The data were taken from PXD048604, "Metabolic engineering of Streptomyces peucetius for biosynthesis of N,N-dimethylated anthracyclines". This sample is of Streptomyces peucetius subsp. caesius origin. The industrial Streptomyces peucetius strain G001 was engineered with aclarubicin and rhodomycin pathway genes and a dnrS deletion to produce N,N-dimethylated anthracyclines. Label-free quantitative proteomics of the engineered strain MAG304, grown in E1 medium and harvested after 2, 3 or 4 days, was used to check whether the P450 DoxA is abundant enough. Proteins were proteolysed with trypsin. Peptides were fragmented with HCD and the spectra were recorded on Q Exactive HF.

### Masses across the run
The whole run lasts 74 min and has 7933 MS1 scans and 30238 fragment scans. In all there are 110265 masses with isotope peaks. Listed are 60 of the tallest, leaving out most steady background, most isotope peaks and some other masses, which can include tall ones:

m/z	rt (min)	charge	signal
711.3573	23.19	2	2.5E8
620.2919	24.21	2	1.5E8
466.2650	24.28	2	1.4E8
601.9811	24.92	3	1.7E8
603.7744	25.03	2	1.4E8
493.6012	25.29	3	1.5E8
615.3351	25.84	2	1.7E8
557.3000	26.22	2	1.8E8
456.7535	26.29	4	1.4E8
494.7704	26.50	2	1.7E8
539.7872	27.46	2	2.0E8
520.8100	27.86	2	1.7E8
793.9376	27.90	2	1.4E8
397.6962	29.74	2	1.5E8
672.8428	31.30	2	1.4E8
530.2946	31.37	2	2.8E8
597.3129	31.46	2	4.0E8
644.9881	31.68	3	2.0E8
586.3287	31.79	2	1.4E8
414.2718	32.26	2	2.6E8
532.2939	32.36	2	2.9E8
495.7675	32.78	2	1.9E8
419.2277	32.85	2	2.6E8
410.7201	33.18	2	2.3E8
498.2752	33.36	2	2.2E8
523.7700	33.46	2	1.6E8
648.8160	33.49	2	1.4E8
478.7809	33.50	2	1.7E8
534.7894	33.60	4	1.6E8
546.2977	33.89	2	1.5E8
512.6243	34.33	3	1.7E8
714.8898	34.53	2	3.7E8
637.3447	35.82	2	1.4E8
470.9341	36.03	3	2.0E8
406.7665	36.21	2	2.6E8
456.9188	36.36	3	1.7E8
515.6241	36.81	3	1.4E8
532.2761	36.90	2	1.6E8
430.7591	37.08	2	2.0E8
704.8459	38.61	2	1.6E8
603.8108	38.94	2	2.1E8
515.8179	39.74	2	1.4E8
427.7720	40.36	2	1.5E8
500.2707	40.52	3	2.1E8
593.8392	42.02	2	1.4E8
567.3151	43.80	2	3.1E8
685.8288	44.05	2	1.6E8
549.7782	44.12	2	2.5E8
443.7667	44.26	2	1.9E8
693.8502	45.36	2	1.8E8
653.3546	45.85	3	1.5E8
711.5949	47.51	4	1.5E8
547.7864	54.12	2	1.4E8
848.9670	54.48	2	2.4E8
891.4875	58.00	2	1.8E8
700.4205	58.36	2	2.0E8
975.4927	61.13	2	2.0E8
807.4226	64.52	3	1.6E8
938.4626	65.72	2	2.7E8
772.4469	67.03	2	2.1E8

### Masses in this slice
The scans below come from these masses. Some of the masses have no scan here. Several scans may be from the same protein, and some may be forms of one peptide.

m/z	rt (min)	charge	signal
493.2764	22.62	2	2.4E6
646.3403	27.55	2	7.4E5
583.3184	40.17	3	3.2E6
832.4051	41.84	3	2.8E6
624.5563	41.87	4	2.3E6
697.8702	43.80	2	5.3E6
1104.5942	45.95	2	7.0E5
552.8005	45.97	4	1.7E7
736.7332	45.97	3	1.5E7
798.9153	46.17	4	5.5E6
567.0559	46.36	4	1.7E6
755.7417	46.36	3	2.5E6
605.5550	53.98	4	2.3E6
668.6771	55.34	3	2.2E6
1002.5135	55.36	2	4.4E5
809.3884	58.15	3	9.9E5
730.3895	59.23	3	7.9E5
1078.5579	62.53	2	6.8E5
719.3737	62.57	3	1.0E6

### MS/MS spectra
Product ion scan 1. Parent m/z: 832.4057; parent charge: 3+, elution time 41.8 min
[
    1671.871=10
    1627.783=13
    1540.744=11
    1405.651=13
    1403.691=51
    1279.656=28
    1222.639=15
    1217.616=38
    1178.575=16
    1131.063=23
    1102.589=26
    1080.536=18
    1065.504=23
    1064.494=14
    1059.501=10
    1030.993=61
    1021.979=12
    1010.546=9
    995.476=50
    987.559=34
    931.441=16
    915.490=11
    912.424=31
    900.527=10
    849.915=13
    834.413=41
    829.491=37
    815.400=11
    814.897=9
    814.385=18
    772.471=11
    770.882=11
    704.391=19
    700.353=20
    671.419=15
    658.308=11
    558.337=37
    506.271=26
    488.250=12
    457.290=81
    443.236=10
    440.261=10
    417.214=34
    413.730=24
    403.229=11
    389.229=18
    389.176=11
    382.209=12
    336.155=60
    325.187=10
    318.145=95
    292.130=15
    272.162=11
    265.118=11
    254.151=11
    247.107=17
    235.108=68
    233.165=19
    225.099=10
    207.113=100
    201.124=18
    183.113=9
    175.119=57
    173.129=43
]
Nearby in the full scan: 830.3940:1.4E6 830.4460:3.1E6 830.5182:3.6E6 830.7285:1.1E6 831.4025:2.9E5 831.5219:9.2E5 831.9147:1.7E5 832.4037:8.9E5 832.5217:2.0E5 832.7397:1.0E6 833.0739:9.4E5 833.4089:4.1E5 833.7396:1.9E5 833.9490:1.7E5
Putative IDs:
- AYTVAGAYASHWDDSAGTLTPGKR, very high, 99%
Annotation: {"207.11": "a2", "318.15": "b3-H2O", "457.29": "y4", "235.11": "b2", "1030.99": "y20++", "336.16": "b3", "175.12": "y1", "1403.69": "y13", "995.48": "y19++", "173.13": "internal TV-CO", "1217.62": "y12", "829.49": "y8", "558.34": "y5", "417.21": "b4-H2O", "987.56": "y10", "1102.59": "y11", "1131.06": "y22++", "201.12": "internal TV", "1080.54": "y21++", "247.11": "internal YT-H2O", "931.44": "y17++", "671.42": "y6", "292.13": "internal GAY", "849.92": "y16++", "1627.78": "y15", "488.25": "b5-H2O", "1021.98": "y20-H2O++", "265.12": "internal YT", "770.88": "y14++", "772.47": "y7", "1540.74": "y14", "254.15": "internal TVA-H2O", "272.16": "internal TVA", "225.10": "internal SH", "440.26": "y4-NH3", "900.53": "y9", "183.11": "internal TV-H2O"}

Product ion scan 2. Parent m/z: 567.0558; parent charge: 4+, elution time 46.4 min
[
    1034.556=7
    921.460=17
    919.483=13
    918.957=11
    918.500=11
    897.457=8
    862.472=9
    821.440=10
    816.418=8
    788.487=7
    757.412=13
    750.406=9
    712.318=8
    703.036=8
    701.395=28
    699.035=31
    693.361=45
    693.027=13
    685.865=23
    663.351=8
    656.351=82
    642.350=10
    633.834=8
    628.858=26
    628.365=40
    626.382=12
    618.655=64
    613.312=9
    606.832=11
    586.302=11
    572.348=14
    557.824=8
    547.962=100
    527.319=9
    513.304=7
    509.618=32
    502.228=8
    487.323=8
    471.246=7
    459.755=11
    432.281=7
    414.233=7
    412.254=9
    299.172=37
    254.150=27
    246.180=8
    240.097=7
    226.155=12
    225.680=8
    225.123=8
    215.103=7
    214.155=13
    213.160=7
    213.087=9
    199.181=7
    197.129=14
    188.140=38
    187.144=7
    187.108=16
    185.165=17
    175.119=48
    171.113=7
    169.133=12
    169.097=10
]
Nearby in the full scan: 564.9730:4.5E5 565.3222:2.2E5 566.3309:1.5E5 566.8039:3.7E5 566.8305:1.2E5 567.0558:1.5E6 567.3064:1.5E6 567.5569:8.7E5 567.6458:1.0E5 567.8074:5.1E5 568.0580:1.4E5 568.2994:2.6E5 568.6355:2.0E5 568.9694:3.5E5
Putative IDs:
- (+57.02)-LQLPDDRDGLRLDEGQIVR, high, 85%
Annotation: {"547.96": "y14+++", "656.35": "y17+++", "618.66": "y16+++", "175.12": "y1", "628.37": "y11++", "299.17": "b2", "509.62": "y13+++", "699.04": "y18+++", "701.40": "y6", "185.17": "internal IV-CO", "572.35": "y5", "586.30": "y15+++", "918.96": "y16-NH3++", "821.44": "y14++", "412.25": "b3", "213.09": "internal PD", "816.42": "y7", "171.11": "b1", "213.16": "internal IV"}

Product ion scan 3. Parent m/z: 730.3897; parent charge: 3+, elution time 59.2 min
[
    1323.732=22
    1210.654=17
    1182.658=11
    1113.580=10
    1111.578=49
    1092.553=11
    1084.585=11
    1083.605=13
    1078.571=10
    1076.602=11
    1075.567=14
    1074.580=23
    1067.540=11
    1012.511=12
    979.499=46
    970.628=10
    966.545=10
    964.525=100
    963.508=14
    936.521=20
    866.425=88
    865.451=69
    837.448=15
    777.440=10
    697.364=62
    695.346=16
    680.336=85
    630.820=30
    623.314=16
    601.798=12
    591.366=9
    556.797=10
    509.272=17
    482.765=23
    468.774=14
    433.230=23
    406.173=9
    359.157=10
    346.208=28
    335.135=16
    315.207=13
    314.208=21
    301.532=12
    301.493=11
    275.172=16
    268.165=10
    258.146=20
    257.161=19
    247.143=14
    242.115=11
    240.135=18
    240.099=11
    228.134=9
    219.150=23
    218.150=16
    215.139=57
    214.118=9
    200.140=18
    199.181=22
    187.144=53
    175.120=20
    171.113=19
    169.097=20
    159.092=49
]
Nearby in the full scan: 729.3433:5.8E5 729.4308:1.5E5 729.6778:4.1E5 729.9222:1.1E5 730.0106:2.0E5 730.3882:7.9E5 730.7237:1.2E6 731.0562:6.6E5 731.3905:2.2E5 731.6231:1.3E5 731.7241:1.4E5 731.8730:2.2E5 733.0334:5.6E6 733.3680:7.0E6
Putative IDs:
- AVASRPDPAVFVLWGNYAQK, very high, 99%
From: Uracil-DNA glycosylase (ung, A0ABY6I2F4)
Annotation: {"964.53": "b10", "866.43": "y7", "680.34": "y6", "865.45": "b9", "697.36": "b7", "1111.58": "b11", "159.09": "imm W", "979.50": "y8", "346.21": "y3", "219.15": "internal VF-CO", "482.77": "b10++", "433.23": "b9++", "1323.73": "b13", "258.15": "y2-NH3", "936.52": "a10", "169.10": "internal PA", "257.16": "y2-H2O", "171.11": "b2", "509.27": "y4", "1210.65": "b12", "275.17": "y2", "335.14": "internal GNY", "623.31": "y5", "247.14": "internal VF", "1182.66": "a12", "268.17": "internal PAV", "1078.57": "y9", "406.17": "internal GNYA"}

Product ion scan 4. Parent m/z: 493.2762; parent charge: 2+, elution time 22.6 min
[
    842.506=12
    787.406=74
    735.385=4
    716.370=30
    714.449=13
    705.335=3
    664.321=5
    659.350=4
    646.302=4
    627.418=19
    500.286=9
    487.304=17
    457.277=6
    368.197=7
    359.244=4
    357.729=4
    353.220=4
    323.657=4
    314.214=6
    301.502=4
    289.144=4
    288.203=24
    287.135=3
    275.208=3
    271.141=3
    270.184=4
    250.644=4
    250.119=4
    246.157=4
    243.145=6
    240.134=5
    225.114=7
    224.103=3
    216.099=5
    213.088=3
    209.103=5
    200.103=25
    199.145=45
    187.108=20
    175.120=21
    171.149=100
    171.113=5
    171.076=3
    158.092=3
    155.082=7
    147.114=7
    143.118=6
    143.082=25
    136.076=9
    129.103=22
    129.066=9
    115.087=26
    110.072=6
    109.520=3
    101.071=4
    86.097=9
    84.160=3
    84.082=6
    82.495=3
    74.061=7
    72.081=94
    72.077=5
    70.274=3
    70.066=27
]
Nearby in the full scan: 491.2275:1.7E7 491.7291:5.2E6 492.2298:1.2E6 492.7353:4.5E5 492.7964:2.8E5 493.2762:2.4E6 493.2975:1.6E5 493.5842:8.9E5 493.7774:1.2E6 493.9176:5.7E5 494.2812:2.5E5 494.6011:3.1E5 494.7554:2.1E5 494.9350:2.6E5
Putative IDs:
- VVAGGDQLAR, very high, 99%
From: Probable cell division protein WhiA (whiA, A0ABY6I3F5)
Annotation: {"171.15": "a2", "72.08": "imm V", "787.41": "y8", "199.15": "b2", "716.37": "y7", "175.12": "y1", "487.30": "y4", "129.07": "internal AG", "86.10": "imm L/I", "143.12": "internal VA-CO", "171.11": "internal VA", "101.07": "imm Q", "246.16": "y2", "659.35": "y6", "359.24": "y3", "270.18": "b3", "158.09": "y1-NH3"}

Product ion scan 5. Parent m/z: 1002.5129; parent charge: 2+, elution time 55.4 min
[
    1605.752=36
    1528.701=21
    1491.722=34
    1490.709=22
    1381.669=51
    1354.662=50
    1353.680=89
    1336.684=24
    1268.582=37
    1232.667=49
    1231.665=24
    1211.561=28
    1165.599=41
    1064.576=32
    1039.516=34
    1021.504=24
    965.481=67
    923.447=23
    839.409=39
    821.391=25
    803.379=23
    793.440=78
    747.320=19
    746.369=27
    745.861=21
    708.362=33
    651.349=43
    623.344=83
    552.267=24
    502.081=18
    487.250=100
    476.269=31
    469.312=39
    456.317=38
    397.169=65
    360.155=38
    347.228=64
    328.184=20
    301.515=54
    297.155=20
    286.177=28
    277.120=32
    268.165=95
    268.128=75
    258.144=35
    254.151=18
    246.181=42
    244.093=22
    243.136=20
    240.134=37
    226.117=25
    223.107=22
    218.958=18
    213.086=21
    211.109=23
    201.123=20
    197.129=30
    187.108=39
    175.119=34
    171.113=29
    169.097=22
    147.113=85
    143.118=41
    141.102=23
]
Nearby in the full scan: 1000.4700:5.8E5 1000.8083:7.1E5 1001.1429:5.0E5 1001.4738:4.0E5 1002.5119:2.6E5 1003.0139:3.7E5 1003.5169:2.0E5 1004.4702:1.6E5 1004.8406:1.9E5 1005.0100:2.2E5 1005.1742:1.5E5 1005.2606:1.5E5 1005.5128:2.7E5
Putative IDs:
- VSVLDHGMTVGDGIFETVK, very high, 99%
From: aminodeoxychorismate lyase (OGH68_06375, A0ABY6I2S6)
Annotation: {"268.17": "b3-H2O", "1353.68": "y13", "147.11": "y1", "623.34": "y5", "793.44": "y7", "965.48": "y9", "347.23": "y3", "1381.67": "b14", "651.35": "b6", "246.18": "y2", "1165.60": "y11", "143.12": "internal GI-CO", "839.41": "b8", "187.11": "b2", "240.13": "internal TVG-H2O", "1268.58": "b13", "1605.75": "y15", "258.14": "internal TVG", "1491.72": "y14 iso1", "1039.52": "b10", "708.36": "b7", "1064.58": "y10", "277.12": "internal FE", "476.27": "y4", "171.11": "internal GI", "1211.56": "b12", "286.18": "b3", "746.37": "y14++ iso1", "821.39": "b8-H2O", "1021.50": "b10-H2O", "803.38": "y15++", "169.10": "b2-H2O", "1490.71": "y14", "745.86": "y14++", "328.18": "internal VLD", "201.12": "internal TV"}

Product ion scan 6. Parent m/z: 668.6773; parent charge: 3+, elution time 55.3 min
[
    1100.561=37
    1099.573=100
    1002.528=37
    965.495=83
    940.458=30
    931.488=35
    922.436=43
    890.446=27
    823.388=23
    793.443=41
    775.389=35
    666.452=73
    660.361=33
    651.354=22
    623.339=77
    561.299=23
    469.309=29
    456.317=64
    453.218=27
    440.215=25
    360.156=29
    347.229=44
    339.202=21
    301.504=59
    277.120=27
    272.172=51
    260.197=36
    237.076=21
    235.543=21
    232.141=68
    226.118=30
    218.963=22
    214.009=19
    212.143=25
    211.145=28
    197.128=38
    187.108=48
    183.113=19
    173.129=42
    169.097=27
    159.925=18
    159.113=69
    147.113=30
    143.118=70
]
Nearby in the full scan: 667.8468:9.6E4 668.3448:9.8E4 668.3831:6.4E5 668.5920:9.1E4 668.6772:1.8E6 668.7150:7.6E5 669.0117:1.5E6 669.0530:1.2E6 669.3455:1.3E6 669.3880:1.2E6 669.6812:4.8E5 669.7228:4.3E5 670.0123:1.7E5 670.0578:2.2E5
The same neutral mass as scan 5, at another charge and at about the same time. The peaks in common include scan 5's b2, y1, y3, y5, y7 and y9.
Putative IDs:
- VSVLDHGMTVGDGIFETVK, high, 90%
From: aminodeoxychorismate lyase (OGH68_06375, A0ABY6I2S6)
Annotation: {"965.50": "y9", "623.34": "y5", "159.11": "a2", "187.11": "b2", "347.23": "y3", "793.44": "y7", "147.11": "y1", "940.46": "b9", "169.10": "b2-H2O"}

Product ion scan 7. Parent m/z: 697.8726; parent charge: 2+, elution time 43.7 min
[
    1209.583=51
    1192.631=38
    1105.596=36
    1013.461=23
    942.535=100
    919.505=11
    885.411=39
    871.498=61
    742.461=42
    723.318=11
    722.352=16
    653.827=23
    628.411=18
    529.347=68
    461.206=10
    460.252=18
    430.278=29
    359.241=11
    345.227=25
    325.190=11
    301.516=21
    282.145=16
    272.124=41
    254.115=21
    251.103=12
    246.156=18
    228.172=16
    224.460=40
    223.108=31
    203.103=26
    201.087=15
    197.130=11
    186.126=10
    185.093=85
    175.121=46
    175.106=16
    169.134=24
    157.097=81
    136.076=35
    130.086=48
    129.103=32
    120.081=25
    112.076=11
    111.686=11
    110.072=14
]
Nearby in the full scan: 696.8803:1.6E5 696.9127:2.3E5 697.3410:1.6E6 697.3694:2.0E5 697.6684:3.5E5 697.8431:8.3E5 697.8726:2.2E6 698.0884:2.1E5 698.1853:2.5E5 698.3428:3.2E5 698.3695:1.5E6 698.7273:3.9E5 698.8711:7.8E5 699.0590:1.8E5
Putative IDs:
- TTSYAENVVALAR, very high, 99%
From: aminodeoxychorismate lyase (OGH68_06375, A0ABY6I2S6)
Annotation: {"942.54": "y9", "185.09": "b2-H2O", "529.35": "y5", "871.50": "y8", "175.12": "y1", "742.46": "y7", "272.12": "b3-H2O", "1192.63": "y11", "1105.60": "y10", "136.08": "imm Y", "223.11": "internal SY-CO", "430.28": "y4", "203.10": "b2", "628.41": "y6", "246.16": "y2", "175.11": "a2", "201.09": "internal AE", "251.10": "internal SY", "359.24": "y3"}
Probably mixed in: SPPVQYFDDVAR, 2+, precursor 697.34. Ions: b3 282.15, y3 345.23, y4 460.25, y6 722.35, y7 885.41

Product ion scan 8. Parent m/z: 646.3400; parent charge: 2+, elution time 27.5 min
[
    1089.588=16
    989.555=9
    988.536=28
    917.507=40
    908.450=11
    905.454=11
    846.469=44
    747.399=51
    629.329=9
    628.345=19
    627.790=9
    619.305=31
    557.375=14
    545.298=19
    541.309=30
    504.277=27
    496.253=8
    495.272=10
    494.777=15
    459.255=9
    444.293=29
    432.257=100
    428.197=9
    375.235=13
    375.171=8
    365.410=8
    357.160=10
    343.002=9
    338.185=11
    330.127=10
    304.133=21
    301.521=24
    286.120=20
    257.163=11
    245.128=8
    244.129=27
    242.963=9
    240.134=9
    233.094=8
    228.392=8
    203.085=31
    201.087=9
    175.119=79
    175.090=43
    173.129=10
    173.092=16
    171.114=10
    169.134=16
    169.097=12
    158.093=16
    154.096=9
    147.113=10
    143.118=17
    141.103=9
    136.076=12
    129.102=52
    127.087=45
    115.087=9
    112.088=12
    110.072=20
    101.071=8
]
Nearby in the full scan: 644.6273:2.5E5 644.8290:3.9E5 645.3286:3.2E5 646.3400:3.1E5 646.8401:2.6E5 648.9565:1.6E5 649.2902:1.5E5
Putative IDs:
- AMTAAVKDEISR, very high, 99%
From: Probable cell division protein WhiA (whiA, A0ABY6I3F5)
Annotation: {"175.12": "y1", "747.40": "y6", "846.47": "y7", "175.09": "a2", "917.51": "y8", "203.09": "b2", "619.31": "y5", "988.54": "y9", "244.13": "internal KD", "504.28": "y4", "304.13": "b3", "286.12": "b3-H2O", "545.30": "y10++", "143.12": "internal AV-CO", "158.09": "y1-NH3", "1089.59": "y10", "173.09": "internal TA", "494.78": "y9++", "375.24": "y3", "112.09": "imm R-NH3", "171.11": "internal AV", "357.16": "b4-H2O", "459.26": "y8++", "428.20": "b5-H2O", "375.17": "b4", "245.13": "y2-NH3", "233.09": "internal MT"}

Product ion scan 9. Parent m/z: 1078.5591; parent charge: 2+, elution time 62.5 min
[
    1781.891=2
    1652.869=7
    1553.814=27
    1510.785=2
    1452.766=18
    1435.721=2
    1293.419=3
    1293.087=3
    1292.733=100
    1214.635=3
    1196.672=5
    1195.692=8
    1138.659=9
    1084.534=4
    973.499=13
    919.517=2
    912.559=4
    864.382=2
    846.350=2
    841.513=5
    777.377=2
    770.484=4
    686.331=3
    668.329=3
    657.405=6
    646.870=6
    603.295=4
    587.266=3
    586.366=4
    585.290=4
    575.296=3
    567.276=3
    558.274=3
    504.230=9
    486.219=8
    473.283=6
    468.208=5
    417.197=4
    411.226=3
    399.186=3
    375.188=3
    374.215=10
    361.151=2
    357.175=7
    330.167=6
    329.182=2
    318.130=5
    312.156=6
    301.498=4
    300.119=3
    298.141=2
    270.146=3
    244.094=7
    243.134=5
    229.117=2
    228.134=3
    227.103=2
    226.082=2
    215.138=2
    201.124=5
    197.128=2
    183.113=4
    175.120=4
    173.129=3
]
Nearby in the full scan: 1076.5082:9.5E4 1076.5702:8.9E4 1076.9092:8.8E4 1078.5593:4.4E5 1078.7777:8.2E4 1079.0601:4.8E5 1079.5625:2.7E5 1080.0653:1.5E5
Putative IDs:
- SSSLEVTC(+57.02)PGPEAALALVGAAR, very high, 99%
From: Probable cell division protein WhiA (whiA, A0ABY6I3F5)
Annotation: {"1292.73": "y14", "1553.81": "y16", "1452.77": "y15", "374.22": "y4", "504.23": "b5", "1138.66": "y12", "1195.69": "y13", "486.22": "b5-H2O", "1652.87": "y17", "244.09": "b3-H2O", "357.18": "b4-H2O", "312.16": "internal SLE-H2O", "330.17": "internal SLE", "473.28": "y5", "657.41": "y7", "646.87": "y14++", "201.12": "internal SL", "841.51": "y9", "243.13": "internal LE", "175.12": "y1", "770.48": "y8", "912.56": "y10", "586.37": "y6", "183.11": "internal SL-H2O", "417.20": "internal SSLE", "585.29": "b6-H2O", "603.30": "b6", "686.33": "b7-H2O", "228.13": "internal VGA", "173.13": "internal SL-CO", "375.19": "b4", "1435.72": "y15-NH3", "298.14": "internal PEA", "227.10": "internal PE", "215.14": "internal LE-CO", "864.38": "b8", "229.12": "internal EV"}

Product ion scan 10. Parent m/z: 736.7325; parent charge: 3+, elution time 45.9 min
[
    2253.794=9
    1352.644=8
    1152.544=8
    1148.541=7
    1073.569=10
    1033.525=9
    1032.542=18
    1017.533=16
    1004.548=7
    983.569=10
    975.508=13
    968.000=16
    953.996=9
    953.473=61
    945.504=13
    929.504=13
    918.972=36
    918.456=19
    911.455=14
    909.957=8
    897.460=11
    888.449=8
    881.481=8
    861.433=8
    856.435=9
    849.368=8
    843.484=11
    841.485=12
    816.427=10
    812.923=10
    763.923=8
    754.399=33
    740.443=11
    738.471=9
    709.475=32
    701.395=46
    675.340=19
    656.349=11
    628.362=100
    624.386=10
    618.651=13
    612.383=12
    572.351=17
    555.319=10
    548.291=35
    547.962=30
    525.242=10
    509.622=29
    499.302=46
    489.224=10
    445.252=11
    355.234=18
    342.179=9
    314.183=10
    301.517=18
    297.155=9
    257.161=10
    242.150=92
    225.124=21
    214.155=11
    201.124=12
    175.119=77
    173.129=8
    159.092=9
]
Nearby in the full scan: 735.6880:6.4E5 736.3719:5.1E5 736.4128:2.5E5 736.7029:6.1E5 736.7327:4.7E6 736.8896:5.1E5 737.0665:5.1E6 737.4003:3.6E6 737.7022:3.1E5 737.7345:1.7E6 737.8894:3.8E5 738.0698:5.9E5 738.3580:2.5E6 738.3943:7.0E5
Against scan 2, this peptide measures about 57.02 Da lighter. The peaks in common include that scan's y1, y5, y6, y7, y11++, y16+++ and y17+++. Shifted by that mass: that scan's b2 to 242.15, b3 to 355.23.
Putative IDs:
- LQLPDDRDGLRLDEGQIVR, very high, 99%
Annotation: {"628.36": "y11++", "242.15": "b2", "175.12": "y1", "953.47": "b8", "701.40": "y6", "918.97": "y16-NH3++", "754.40": "b13++", "225.12": "b2-NH3", "355.23": "b3", "572.35": "y5", "968.00": "b17++", "1017.53": "b18++", "911.46": "b16++", "929.50": "y8", "975.51": "y17-NH3++", "618.65": "y16+++", "656.35": "y17+++", "214.16": "a2", "555.32": "y5-NH3", "257.16": "y2-NH3", "812.92": "y14-NH3++", "816.43": "y7", "763.92": "y13++"}

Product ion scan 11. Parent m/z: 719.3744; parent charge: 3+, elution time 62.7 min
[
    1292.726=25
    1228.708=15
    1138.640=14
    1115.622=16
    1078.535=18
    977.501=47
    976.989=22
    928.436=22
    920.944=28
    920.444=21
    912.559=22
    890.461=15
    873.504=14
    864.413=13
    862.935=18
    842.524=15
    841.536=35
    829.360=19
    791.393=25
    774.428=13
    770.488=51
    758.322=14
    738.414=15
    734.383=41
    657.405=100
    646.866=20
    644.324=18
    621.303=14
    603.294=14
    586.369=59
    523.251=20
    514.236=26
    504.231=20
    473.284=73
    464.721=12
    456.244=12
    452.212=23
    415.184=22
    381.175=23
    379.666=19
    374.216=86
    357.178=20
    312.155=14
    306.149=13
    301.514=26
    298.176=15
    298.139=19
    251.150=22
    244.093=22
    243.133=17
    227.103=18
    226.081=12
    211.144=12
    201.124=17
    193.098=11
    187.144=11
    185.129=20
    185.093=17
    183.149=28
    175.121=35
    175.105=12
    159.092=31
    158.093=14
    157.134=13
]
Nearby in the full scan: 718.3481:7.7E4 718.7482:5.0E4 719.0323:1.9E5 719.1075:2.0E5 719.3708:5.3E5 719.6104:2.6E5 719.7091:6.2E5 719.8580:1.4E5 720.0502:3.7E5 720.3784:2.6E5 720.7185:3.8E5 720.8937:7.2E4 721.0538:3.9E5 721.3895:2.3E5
The same neutral mass as scan 9, in a different charge state and at about the same time. The peaks in common include that scan's y5, y6, y7, y8, y10, y12, y14 and y14++.
Putative IDs:
- SSSLEVTC(+57.02)PGPEAALALVGAAR, very high, 99%
From: Probable cell division protein WhiA (whiA, A0ABY6I3F5)
Annotation: {"657.41": "y7", "374.22": "y4", "473.28": "y5", "586.37": "y6", "770.49": "y8", "841.54": "y9", "175.12": "y1", "1292.73": "y14", "381.18": "internal PGPE", "452.21": "internal PGPEA", "244.09": "b3-H2O", "912.56": "y10", "504.23": "b5", "185.13": "internal AL", "357.18": "b4-H2O", "523.25": "internal PGPEAA", "646.87": "y14++", "298.14": "internal PEA", "227.10": "internal PE", "243.13": "internal LE", "201.12": "internal SL", "1138.64": "y12", "158.09": "y1-NH3", "603.29": "b6", "157.13": "internal AL-CO"}

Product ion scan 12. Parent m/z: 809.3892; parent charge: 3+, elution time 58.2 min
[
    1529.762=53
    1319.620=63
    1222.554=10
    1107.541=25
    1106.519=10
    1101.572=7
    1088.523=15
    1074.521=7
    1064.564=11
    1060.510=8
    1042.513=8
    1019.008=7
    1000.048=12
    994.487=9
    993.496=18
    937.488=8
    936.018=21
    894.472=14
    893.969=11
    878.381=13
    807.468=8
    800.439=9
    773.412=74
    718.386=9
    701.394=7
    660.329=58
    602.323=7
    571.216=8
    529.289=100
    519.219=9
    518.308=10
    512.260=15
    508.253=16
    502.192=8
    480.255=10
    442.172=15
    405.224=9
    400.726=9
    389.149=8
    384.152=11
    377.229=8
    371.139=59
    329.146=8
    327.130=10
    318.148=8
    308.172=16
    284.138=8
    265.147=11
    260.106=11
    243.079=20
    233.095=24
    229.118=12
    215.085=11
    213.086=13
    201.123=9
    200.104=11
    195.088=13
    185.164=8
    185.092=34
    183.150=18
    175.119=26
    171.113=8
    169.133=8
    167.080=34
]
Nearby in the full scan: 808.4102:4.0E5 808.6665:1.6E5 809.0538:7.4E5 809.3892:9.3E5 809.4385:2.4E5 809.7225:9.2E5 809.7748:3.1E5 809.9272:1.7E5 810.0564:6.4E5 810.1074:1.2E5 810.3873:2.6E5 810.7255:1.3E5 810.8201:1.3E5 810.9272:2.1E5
Putative IDs:
- EMQAELGHPIPDNGYLMPWAR isolated at M+1, moderate, 65%
- EMQAELGHPLPDNGYLMPWAR isolated at M+1, very low, 35%
The sequence fits with Ile and with Leu.
From: Uracil-DNA glycosylase (ung, A0ABY6I2F4)
Annotation (best match): {"529.29": "y4", "773.41": "y6", "1319.62": "y11", "371.14": "b3-H2O", "660.33": "y5", "1529.76": "y13", "185.09": "internal PD-CO", "175.12": "y1", "1107.54": "y9", "233.10": "a2", "243.08": "b2-H2O", "993.50": "y8", "308.17": "internal LGH", "1088.52": "b10-H2O", "442.17": "b4-H2O", "512.26": "y4-NH3", "213.09": "internal PD", "878.38": "b8-H2O", "195.09": "internal GH", "265.15": "y4++", "260.11": "internal MQ", "384.15": "internal PDNG", "200.10": "internal QA", "1106.52": "b10", "327.13": "internal PDN", "405.22": "internal LGHP", "571.22": "b5-H2O", "284.14": "internal PW", "389.15": "b3", "329.15": "internal QAE", "171.11": "internal LG", "1074.52": "y19-NH3++", "1019.01": "y18++"}

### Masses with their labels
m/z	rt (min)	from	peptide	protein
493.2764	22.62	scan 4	VVAGGDQLAR	whiA
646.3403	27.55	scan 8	AMTAAVKDEISR	whiA
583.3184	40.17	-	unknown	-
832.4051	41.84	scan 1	AYTVAGAYASHWDDSAGTLTPGKR	-
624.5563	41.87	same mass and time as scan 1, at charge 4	AYTVAGAYASHWDDSAGTLTPGKR	-
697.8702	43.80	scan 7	TTSYAENVVALAR	aminodeoxychorismate lyase (A0ABY6I2S6)
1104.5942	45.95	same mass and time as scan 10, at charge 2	LQLPDDRDGLRLDEGQIVR	-
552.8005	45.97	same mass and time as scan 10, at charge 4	LQLPDDRDGLRLDEGQIVR	-
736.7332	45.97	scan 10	LQLPDDRDGLRLDEGQIVR	-
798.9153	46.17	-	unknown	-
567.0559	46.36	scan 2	(+57.02)-LQLPDDRDGLRLDEGQIVR	-
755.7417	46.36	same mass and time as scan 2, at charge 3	(+57.02)-LQLPDDRDGLRLDEGQIVR	-
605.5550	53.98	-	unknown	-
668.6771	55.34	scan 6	VSVLDHGMTVGDGIFETVK	aminodeoxychorismate lyase (A0ABY6I2S6)
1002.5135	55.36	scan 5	VSVLDHGMTVGDGIFETVK	aminodeoxychorismate lyase (A0ABY6I2S6)
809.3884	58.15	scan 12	EMQAELGHPIPDNGYLMPWAR isolated at M+1 (I or L uncertain)	ung
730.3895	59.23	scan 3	AVASRPDPAVFVLWGNYAQK	ung
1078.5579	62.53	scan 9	SSSLEVTC(+57.02)PGPEAALALVGAAR	whiA
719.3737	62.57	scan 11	SSSLEVTC(+57.02)PGPEAALALVGAAR	whiA

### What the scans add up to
- Scans 3 and 12: 2 peptides of Uracil-DNA glycosylase (ung, A0ABY6I2F4). These scans cover residues 98-118 and 153-172 of its 227 residues.
- Scans 4, 8, 9 and 11: 3 peptides of Probable cell division protein WhiA (whiA, A0ABY6I3F5). These scans cover residues 2-13, 90-99 and 146-167 of its 329 residues.
- Scans 5, 6 and 7: 2 peptides of aminodeoxychorismate lyase (OGH68_06375, A0ABY6I2S6). These scans cover residues 17-35 and 142-154 of its 276 residues.